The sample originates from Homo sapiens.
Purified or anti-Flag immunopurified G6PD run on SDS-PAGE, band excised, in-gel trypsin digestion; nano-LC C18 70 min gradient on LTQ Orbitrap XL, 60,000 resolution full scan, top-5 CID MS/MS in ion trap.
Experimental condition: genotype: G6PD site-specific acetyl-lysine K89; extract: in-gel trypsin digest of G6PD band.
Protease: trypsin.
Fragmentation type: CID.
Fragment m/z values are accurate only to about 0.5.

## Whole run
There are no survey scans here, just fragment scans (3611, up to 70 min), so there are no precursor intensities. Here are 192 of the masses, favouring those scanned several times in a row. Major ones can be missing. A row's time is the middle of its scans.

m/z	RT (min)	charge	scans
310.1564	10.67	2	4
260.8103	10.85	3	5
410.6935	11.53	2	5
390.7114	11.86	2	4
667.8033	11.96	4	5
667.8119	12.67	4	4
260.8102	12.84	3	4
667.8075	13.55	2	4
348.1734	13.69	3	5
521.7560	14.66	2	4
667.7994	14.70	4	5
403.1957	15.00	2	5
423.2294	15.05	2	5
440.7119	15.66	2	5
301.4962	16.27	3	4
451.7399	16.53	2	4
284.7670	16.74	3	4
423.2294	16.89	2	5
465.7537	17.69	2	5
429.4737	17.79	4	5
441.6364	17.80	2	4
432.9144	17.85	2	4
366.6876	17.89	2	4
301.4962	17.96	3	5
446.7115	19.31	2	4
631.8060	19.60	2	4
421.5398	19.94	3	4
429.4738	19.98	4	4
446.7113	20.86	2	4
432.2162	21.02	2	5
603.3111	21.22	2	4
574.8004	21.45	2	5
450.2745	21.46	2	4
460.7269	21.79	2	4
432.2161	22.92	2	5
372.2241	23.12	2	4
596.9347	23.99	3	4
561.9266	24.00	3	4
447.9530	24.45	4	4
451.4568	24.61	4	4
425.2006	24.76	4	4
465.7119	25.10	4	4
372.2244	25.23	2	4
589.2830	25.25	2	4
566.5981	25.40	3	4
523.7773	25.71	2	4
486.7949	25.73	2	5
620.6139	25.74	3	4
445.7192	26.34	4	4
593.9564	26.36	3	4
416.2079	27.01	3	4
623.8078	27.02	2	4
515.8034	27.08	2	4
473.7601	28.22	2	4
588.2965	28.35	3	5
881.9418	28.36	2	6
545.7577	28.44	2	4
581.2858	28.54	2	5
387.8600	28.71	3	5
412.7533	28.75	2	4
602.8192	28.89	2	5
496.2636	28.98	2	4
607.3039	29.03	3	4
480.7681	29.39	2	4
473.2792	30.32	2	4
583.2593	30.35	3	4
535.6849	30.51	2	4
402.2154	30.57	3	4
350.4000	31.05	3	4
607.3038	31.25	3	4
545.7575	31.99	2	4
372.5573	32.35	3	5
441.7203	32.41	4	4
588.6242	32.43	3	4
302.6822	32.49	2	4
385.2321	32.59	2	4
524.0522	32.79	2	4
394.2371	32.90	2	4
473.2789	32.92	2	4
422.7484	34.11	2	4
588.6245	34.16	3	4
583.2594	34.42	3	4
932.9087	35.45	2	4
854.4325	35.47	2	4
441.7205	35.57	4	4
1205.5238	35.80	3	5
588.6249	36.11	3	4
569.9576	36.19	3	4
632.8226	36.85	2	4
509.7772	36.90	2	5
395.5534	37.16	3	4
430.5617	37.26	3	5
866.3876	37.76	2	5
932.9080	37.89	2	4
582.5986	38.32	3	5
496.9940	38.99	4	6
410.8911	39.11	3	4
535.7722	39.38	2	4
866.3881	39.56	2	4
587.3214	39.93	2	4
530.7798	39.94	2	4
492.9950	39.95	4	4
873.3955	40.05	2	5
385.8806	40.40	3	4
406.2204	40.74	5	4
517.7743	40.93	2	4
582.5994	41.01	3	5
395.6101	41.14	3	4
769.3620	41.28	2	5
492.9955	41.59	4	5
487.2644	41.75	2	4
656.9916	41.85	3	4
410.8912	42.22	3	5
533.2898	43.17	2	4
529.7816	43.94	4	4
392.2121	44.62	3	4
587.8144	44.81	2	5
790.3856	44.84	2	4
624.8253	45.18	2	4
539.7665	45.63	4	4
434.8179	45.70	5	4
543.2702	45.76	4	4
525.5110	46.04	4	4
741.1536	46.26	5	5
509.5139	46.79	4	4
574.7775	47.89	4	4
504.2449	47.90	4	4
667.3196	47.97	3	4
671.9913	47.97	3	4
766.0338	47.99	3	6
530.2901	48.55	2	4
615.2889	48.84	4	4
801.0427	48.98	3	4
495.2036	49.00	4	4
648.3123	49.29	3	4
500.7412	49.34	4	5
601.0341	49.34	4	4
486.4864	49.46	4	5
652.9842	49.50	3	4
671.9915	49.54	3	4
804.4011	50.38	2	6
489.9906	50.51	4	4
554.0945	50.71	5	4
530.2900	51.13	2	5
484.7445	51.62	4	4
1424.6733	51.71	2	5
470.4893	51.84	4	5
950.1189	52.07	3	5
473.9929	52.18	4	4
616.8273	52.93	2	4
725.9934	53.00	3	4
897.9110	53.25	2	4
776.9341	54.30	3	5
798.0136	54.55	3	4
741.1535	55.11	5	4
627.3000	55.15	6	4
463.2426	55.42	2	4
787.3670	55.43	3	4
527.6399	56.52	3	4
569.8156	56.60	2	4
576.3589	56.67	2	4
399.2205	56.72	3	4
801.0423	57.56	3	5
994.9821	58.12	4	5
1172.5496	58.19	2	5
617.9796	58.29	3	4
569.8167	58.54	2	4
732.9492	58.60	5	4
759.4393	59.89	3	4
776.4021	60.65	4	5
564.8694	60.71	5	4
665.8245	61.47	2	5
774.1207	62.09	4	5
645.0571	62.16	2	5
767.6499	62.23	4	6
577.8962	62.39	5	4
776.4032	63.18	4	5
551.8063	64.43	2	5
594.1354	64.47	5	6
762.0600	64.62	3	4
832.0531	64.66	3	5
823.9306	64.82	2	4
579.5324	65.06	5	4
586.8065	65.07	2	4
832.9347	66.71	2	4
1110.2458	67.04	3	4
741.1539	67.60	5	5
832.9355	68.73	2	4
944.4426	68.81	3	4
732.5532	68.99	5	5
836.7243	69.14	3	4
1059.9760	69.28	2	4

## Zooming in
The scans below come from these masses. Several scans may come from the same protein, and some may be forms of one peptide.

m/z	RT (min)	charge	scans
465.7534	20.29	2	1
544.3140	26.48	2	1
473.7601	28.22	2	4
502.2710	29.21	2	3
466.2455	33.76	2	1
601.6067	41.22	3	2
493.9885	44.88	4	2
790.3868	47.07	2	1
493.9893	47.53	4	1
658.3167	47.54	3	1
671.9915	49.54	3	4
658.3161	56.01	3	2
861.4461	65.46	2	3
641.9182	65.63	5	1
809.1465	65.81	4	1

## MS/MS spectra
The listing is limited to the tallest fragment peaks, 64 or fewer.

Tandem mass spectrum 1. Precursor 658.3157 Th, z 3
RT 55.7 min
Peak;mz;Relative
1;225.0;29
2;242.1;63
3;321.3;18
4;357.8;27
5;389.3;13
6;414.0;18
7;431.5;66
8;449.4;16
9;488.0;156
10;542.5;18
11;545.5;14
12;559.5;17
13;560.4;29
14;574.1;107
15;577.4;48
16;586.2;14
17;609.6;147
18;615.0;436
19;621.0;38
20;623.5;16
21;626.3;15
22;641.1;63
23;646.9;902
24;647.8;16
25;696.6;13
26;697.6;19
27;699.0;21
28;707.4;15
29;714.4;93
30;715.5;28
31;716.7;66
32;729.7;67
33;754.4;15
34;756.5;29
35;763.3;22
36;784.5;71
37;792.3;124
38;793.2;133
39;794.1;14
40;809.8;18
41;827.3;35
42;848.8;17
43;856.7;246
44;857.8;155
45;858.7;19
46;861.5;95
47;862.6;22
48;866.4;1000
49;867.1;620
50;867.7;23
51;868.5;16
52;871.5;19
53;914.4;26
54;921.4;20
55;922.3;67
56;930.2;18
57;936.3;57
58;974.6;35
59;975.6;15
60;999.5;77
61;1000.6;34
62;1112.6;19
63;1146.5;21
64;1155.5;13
Sequence: QQLRDAE(me)EQM(ox)HGMKNK (confidence 20%) / QQLRDAEE(me)QM(ox)HGMKNK (confidence 15%)
The fragments leave the site open.
Source protein: Coiled-coil domain-containing protein 136 (CCDC136, Q96JN2), if the peptide is right
Peak identities (first sequence): 357.8 is y6^2; 431.5 is y7^2; 577.4 is y5; 699.0 is b11^2; 714.4 is y6; 715.5 is y6+i; 793.2 is b13^2; 856.7 is b14^2; 861.5 is y7; 862.6 is y7+i

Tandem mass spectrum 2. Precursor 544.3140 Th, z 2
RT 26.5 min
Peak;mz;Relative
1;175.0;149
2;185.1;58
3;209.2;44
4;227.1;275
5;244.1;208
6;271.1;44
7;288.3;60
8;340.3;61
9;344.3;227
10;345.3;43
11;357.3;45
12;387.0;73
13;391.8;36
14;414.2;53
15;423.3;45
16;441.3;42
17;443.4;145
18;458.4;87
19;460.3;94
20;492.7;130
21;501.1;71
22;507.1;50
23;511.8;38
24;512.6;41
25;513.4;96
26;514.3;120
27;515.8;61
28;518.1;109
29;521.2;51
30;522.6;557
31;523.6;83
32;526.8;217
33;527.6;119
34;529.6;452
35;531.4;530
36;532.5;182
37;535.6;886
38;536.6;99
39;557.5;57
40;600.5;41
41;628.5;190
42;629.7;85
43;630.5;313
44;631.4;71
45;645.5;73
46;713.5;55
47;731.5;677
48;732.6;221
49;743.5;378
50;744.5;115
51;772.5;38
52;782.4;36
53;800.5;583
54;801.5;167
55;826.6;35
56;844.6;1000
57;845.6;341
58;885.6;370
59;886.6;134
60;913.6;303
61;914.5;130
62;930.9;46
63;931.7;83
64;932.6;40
Sequence: SRLTVAD(cam)IR (confidence 75%)
Source protein: Glucose-6-phosphate 1-dehydrogenase (G6PD, P11413), if the peptide is right
Peak identities: 227.1 is b2-17; 244.1 is b2; 288.3 is y2; 340.3 is b3-17; 357.3 is b3; 441.3 is b4-17; 443.4 is y3-17; 458.4 is b4; 460.3 is y3; 513.4 is y4-18; 514.3 is y4-17; 531.4 is y4; 532.5 is y4+i; 535.6 is precursor-18^2; 557.5 is b5; 600.5 is a6; 628.5 is b6; 629.7 is b6+i; 630.5 is y5; 631.4 is y5+i; 713.5 is y6-18; 731.5 is y6; 732.6 is y6+i; 772.5 is a7; 782.4 is b7-18; 800.5 is b7; 801.5 is b7+i; 826.6 is y7-18; 844.6 is y7; 845.6 is y7+i; 913.6 is b8; 914.5 is b8+i

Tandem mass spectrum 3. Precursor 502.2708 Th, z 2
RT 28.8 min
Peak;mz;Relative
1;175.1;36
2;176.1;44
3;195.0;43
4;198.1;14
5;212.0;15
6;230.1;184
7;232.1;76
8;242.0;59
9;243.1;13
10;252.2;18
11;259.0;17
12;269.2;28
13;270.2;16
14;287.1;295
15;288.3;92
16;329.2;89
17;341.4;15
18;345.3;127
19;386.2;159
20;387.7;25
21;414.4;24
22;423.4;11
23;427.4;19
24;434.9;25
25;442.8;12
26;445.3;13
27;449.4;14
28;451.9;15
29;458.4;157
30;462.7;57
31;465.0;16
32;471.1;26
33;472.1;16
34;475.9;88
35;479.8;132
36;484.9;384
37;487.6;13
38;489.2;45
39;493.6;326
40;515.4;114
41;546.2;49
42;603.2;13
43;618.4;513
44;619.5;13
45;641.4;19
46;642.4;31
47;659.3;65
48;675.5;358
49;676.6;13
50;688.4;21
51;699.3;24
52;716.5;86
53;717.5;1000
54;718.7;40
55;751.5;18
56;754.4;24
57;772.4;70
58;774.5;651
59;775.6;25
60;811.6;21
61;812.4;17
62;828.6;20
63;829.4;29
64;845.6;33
Sequence: unidentified

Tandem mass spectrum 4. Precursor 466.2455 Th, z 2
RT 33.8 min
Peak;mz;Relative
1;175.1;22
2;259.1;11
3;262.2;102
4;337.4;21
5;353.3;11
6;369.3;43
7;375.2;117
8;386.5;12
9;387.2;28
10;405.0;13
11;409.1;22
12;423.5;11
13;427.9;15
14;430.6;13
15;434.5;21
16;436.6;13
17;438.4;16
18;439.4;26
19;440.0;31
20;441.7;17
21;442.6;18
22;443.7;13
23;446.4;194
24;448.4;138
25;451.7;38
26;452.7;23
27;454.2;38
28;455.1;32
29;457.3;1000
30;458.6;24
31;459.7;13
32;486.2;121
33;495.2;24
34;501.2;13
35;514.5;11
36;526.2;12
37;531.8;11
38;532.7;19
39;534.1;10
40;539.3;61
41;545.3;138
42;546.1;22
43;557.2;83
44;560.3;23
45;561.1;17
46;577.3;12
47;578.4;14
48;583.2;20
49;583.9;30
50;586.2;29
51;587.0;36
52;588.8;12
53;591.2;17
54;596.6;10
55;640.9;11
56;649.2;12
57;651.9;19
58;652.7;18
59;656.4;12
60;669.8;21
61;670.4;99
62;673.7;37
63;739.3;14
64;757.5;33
Sequence: EQ(deam)QAVLSR (confidence 95%)
Source protein: Tripartite motif-containing protein 75 (TRIM75, A6NK02)
Peak identities: 175.1 is y1; 262.2 is y2; 337.4 is y6^2; 369.3 is b3-18; 375.2 is y3; 387.2 is b3; 457.3 is precursor-18^2; 539.3 is b5-18; 545.3 is y5; 546.1 is y5+i; 557.2 is b5; 670.4 is b6; 757.5 is b7

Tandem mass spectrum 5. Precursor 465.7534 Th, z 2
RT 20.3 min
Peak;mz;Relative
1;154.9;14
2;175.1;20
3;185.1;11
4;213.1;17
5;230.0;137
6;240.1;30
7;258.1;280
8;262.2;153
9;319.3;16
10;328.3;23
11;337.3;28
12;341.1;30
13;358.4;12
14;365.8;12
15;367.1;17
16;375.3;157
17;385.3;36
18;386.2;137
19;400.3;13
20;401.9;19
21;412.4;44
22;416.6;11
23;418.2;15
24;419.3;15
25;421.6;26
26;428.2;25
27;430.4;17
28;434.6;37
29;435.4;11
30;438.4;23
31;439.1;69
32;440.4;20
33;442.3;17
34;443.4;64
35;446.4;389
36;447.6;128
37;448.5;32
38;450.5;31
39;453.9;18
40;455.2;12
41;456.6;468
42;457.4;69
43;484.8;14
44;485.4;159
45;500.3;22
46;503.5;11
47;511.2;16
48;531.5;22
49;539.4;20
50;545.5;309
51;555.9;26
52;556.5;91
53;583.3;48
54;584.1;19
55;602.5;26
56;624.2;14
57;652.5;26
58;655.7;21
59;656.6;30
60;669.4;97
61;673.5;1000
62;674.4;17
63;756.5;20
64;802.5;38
Sequence: (cam)-AEQVALSR (confidence 65%) / AE(cam)QVALSR (confidence 20%)
The fragments leave the site open.
Source protein: Glucose-6-phosphate 1-dehydrogenase (G6PD, P11413)
Peak identities (first sequence): 175.1 is y1; 258.1 is b2; 262.2 is y2; 337.3 is y6^2; 375.3 is y3; 386.2 is b3; 446.4 is y4; 456.6 is precursor-18^2; 485.4 is b4; 539.4 is b5-17; 545.5 is y5; 556.5 is b5; 652.5 is b6-17; 669.4 is b6; 673.5 is y6; 674.4 is y6+i; 756.5 is b7; 802.5 is y7

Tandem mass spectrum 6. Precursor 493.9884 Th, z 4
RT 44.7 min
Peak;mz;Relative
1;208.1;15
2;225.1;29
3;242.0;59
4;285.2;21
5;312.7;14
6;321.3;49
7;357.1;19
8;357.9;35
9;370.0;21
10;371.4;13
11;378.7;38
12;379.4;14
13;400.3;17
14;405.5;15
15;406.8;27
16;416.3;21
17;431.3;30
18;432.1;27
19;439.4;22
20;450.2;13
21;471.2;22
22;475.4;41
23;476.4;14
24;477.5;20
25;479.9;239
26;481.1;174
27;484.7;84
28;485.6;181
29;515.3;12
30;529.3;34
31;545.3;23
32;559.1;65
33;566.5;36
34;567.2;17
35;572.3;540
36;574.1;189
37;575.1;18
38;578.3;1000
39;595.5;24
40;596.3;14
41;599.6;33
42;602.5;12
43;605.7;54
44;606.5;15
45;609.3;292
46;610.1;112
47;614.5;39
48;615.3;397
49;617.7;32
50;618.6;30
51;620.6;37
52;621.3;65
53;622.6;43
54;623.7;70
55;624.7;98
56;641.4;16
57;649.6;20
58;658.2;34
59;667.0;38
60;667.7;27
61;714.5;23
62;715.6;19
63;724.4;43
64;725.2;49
Sequence: QQLRDAEE(me)QM(ox)HGMKNK (confidence 45%) / QQLRDAE(me)EQM(ox)HGMKNK (confidence 25%) / QQLRDAEE(me)QMHGM(ox)KNK (confidence 10%)
The fragments leave the site open.
Source protein: Coiled-coil domain-containing protein 136 (CCDC136, Q96JN2), if the peptide is right
Peak identities (first sequence): 485.6 is b12^3; 724.4 is y12^2

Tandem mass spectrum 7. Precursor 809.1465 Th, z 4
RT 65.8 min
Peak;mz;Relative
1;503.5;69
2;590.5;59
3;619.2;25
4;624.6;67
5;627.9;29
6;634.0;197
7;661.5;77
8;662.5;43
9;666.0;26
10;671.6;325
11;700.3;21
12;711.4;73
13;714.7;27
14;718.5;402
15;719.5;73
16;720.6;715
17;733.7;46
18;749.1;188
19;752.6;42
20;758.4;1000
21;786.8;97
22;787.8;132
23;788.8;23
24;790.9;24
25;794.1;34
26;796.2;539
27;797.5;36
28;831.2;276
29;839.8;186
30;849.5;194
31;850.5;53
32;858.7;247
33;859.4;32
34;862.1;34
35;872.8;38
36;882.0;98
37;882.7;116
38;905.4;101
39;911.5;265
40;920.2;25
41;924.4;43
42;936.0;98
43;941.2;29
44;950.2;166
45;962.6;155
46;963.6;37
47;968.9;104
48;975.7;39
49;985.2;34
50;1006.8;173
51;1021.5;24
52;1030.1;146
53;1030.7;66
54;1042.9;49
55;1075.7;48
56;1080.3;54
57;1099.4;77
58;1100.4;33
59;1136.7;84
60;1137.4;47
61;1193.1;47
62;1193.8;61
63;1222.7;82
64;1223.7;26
Sequence: REELFQGDAFHQSDTHIFIIMGASGDLAK (confidence 99%)
Source protein: Glucose-6-phosphate 1-dehydrogenase (G6PD, P11413)
Peak identities: 503.5 is y5; 590.5 is y6; 634.0 is b16^3; 661.5 is y7; 662.5 is y7+i; 671.6 is b17^3; 718.5 is y8; 719.5 is y8+i; 720.6 is b18^3; 758.4 is b19^3; 787.8 is y15^2; 796.2 is b20^3; 831.2 is b14^2; 839.8 is b21^3; 849.5 is y9; 850.5 is y9+i; 858.7 is b22^3; 911.5 is b24^3; 950.2 is b16^2; 962.6 is y10; 963.6 is y10+i; 968.9 is b26^3; 975.7 is b8; 1006.8 is b17^2; 1030.1 is b28^3; 1075.7 is y11; 1080.3 is b18^2; 1136.7 is b19^2; 1193.1 is b20^2; 1222.7 is y12; 1223.7 is y12+i

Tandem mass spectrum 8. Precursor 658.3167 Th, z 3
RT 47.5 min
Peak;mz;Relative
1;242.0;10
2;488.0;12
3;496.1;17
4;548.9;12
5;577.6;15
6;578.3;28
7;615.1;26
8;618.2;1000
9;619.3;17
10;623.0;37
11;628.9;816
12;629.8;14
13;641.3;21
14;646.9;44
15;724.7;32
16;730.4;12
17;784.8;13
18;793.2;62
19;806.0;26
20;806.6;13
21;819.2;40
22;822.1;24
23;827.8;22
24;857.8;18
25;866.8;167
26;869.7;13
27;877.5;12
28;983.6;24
Sequence: QQLRDAEE(me)QMHGM(ox)KNK (confidence 15%) / QQLRDAEE(me)QM(ox)HGMKNK (confidence 5%) / QQLRDAE(me)EQM(ox)HGMKNK (confidence 5%)
The fragments leave the site open.
Source protein: Coiled-coil domain-containing protein 136 (CCDC136, Q96JN2), if the peptide is right
Peak identities (first sequence): 641.3 is b5; 724.7 is y12^2

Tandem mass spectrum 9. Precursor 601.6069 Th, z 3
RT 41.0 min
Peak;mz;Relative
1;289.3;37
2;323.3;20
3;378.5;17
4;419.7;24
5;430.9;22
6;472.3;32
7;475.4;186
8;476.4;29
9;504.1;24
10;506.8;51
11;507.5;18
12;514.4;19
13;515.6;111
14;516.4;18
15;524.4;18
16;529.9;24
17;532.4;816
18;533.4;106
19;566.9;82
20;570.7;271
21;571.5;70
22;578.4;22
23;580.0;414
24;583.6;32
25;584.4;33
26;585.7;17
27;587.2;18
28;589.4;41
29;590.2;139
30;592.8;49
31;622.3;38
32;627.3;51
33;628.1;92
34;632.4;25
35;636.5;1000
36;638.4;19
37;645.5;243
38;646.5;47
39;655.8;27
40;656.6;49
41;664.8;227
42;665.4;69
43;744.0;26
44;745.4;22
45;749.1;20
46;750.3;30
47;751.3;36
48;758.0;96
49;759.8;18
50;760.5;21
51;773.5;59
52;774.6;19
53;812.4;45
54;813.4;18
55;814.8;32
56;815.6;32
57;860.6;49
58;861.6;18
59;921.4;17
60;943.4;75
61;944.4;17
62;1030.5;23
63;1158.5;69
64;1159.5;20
Sequence: SC(cam)PQWNSLSTC(cam)H(cam)IR (confidence 25%)
Source protein: DNA damage-regulated autophagy modulator protein 1 (DRAM1, Q8N682), if the peptide is right
Peak identities: 430.9 is b7^2; 566.9 is y13-18^3; 773.5 is b6; 774.6 is b6+i; 860.6 is b7; 861.6 is b7+i

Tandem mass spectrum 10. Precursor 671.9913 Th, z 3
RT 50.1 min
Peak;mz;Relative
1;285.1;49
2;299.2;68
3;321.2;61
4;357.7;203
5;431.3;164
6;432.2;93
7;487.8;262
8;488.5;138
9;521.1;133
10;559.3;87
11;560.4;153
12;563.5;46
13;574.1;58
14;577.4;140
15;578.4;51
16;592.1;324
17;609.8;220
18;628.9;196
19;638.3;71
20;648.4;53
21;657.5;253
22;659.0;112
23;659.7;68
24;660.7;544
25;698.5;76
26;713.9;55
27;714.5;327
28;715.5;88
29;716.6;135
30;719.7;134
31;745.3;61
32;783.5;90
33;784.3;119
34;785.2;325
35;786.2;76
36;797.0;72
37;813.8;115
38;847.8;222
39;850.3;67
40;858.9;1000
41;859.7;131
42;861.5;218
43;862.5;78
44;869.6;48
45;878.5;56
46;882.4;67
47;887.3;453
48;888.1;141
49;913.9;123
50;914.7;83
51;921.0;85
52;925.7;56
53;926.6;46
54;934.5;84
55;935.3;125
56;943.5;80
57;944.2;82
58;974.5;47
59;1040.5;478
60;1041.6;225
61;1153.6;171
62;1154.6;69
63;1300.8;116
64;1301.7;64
Sequence: EAGGGGVGGPGAKSAAQAAAQTNS (confidence 60%)
Source protein: SERPINE1 mRNA-binding protein 1 (SERBP1, Q8NC51), if the peptide is right
Peak identities: 321.2 is y3; 577.4 is b15^2; 609.8 is y13^2; 638.3 is y14^2; 783.5 is b20^2; 847.8 is b21^2; 861.5 is y9; 862.5 is y9+i; 1153.6 is b15; 1154.6 is b15+i

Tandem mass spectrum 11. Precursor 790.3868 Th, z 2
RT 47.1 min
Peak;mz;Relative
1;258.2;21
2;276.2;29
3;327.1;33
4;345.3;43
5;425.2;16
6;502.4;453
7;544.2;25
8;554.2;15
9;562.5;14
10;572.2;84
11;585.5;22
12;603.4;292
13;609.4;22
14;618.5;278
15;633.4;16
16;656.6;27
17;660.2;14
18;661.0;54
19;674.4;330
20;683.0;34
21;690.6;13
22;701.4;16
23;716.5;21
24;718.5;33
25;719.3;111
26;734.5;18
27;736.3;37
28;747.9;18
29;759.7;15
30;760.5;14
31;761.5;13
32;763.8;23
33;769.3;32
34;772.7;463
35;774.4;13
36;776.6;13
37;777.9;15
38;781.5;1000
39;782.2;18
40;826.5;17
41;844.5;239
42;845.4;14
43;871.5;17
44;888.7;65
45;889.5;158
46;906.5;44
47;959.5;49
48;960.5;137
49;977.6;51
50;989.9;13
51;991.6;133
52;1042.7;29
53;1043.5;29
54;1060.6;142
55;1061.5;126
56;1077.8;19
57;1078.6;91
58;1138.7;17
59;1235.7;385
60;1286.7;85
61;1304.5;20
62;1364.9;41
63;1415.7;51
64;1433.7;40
Sequence: QSEPFFK(ac)ATPEEK (confidence 99%)
Source protein: Glucose-6-phosphate 1-dehydrogenase (G6PD, P11413)
Peak identities: 258.2 is y2-18; 276.2 is y2; 327.1 is b3-18; 345.3 is b3; 425.2 is b4-17; 502.4 is y4; 572.2 is b5-17; 585.5 is y5-18; 603.4 is y5; 609.4 is y10-18^2; 618.5 is y10^2; 674.4 is y6; 683.0 is y11^2; 718.5 is b6-18; 719.3 is b6-17; 736.3 is b6; 781.5 is precursor-18^2; 826.5 is y7-18; 844.5 is y7; 845.4 is y7+i; 889.5 is b7-17; 906.5 is b7; 959.5 is b8-18; 960.5 is b8-17; 977.6 is b8; 991.6 is y8; 1060.6 is b9-18; 1078.6 is b9; 1235.7 is y10; 1286.7 is b11-18; 1415.7 is b12-18

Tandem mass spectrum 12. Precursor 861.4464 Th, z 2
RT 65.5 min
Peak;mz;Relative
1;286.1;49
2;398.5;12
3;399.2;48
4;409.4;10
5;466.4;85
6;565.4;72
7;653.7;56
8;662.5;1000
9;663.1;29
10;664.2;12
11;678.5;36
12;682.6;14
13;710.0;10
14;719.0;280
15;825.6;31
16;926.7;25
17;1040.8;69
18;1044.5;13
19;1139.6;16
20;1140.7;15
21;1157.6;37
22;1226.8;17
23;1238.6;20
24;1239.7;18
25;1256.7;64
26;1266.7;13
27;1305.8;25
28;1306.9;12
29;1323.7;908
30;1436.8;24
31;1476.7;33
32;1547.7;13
Sequence: DGLLPE(cam)NTFIVGYAR (confidence 90%)
Source protein: Glucose-6-phosphate 1-dehydrogenase (G6PD, P11413)
Peak identities: 286.1 is b3; 399.2 is b4; 409.4 is y3; 466.4 is y4; 565.4 is y5; 653.7 is y11-18^2; 662.5 is y11^2; 678.5 is y6; 719.0 is y12^2; 825.6 is y7; 926.7 is y8; 1040.8 is y9; 1044.5 is b9; 1157.6 is b10; 1238.6 is b11-18; 1256.7 is b11; 1305.8 is y11-18; 1323.7 is y11; 1436.8 is y12; 1476.7 is b13

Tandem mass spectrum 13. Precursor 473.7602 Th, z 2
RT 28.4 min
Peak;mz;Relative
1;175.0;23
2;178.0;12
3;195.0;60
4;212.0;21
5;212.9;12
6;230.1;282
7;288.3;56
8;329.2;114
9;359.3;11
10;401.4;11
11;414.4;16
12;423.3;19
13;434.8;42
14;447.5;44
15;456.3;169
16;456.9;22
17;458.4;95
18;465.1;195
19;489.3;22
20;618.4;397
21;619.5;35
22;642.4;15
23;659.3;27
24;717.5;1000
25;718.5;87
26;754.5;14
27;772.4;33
Sequence: TQVC(cam)GILR (confidence 99%)
Source protein: Glucose-6-phosphate 1-dehydrogenase (G6PD, P11413)
Peak identities: 212.0 is b2-18; 230.1 is b2; 288.3 is y2; 329.2 is b3; 401.4 is y3; 458.4 is y4; 489.3 is b4; 618.4 is y5; 619.5 is y5+i; 659.3 is b6; 717.5 is y6; 718.5 is y6+i; 772.4 is b7

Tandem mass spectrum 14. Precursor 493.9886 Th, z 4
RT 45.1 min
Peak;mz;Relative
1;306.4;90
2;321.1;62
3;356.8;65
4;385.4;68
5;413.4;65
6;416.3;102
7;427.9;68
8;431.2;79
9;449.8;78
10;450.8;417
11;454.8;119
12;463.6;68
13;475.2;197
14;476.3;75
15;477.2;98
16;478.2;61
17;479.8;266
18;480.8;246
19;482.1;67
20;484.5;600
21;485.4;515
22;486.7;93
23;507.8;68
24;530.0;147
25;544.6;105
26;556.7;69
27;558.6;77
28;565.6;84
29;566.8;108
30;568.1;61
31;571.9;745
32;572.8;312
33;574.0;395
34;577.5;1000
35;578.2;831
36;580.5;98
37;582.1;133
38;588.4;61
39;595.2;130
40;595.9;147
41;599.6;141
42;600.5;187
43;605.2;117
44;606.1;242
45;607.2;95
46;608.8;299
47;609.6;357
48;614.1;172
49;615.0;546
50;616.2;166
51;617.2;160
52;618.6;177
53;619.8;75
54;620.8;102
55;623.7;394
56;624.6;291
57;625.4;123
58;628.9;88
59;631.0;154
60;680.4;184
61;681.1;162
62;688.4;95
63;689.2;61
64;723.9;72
Sequence: QQLRDAEE(me)QM(ox)HGMKNK (confidence 55%) / QQLRDAE(me)EQM(ox)HGMKNK (confidence 20%) / QQLRDAE(me)EQMHGM(ox)KNK (confidence 5%)
The fragments leave the site open.
Source protein: Coiled-coil domain-containing protein 136 (CCDC136, Q96JN2), if the peptide is right
Peak identities (first sequence): 566.8 is y9^2; 571.9 is b14^3; 577.5 is y5

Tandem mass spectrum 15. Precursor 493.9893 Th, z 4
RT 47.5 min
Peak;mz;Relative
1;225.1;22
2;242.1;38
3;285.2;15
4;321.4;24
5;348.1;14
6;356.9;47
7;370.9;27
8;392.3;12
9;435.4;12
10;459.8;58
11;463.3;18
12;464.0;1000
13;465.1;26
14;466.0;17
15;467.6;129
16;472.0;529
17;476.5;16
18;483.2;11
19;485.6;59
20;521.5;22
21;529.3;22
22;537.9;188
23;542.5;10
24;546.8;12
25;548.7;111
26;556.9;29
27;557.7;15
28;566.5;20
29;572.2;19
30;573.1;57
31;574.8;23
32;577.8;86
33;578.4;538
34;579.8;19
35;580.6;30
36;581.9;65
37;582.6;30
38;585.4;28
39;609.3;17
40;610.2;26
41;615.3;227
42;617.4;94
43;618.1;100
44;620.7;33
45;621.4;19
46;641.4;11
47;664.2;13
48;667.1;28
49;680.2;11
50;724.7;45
Sequence: unassigned

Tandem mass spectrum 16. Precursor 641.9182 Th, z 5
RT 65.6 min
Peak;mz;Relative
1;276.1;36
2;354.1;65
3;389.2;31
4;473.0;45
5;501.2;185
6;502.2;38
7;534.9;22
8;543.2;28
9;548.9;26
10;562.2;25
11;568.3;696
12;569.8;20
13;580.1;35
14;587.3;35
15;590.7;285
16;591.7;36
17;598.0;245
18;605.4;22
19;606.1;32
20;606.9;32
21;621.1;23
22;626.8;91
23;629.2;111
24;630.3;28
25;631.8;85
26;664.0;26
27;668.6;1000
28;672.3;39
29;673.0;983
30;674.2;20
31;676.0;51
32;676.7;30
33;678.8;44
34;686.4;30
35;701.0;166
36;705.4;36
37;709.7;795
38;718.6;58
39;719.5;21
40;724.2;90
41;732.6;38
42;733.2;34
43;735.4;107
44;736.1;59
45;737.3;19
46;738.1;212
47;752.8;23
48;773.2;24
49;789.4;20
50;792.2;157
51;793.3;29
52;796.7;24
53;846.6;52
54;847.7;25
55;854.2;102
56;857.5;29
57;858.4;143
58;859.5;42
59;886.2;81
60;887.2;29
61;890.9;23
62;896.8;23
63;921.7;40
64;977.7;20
Sequence: EELFQGDAFHQSDTHIFIIMGASGDLAKK (confidence 99%)
Source protein: Glucose-6-phosphate 1-dehydrogenase (G6PD, P11413)
Peak identities: 568.3 is y16^3; 631.8 is y6; 668.6 is b17^3; 718.6 is y7; 719.5 is y7+i; 732.6 is y14^2; 792.2 is y15-18^2; 846.6 is y9; 847.7 is y9+i; 854.2 is y24^3; 977.7 is y10

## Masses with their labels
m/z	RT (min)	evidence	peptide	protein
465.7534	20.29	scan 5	(cam)-AEQVALSR (site uncertain)	G6PD
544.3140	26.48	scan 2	SRLTVAD(cam)IR (uncertain)	G6PD, if the peptide is right
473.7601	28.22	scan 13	TQVC(cam)GILR	G6PD
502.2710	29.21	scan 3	unknown	-
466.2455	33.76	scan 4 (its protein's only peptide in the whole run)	EQ(deam)QAVLSR	TRIM75 (rests on one peptide)
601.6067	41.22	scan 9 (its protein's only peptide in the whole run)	SC(cam)PQWNSLSTC(cam)H(cam)IR (only a guess)	DRAM1, if the peptide is right (rests on one peptide)
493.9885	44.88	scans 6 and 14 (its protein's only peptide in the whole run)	QQLRDAEE(me)QM(ox)HGMKNK (uncertain)	CCDC136, if the peptide is right (rests on one peptide)
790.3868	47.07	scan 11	QSEPFFK(ac)ATPEEK	G6PD
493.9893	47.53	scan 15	unknown	-
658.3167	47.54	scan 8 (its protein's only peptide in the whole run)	QQLRDAEE(me)QMHGM(ox)KNK (only a guess)	CCDC136, if the peptide is right (rests on one peptide)
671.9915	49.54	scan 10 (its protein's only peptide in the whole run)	EAGGGGVGGPGAKSAAQAAAQTNS (uncertain)	SERBP1, if the peptide is right (rests on one peptide)
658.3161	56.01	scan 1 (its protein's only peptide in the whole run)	QQLRDAE(me)EQM(ox)HGMKNK (only a guess)	CCDC136, if the peptide is right (rests on one peptide)
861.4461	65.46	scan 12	DGLLPE(cam)NTFIVGYAR	G6PD
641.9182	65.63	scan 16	EELFQGDAFHQSDTHIFIIMGASGDLAKK	G6PD
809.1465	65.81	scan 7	REELFQGDAFHQSDTHIFIIMGASGDLAK	G6PD

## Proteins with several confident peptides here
- Scans 5, 7, 11, 12, 13 and 16: 6 peptides of Glucose-6-phosphate 1-dehydrogenase (G6PD, P11413). These scans cover residues 2-46, 58-72 and 83-95 of its 515 residues. Scan 2 may belong here too.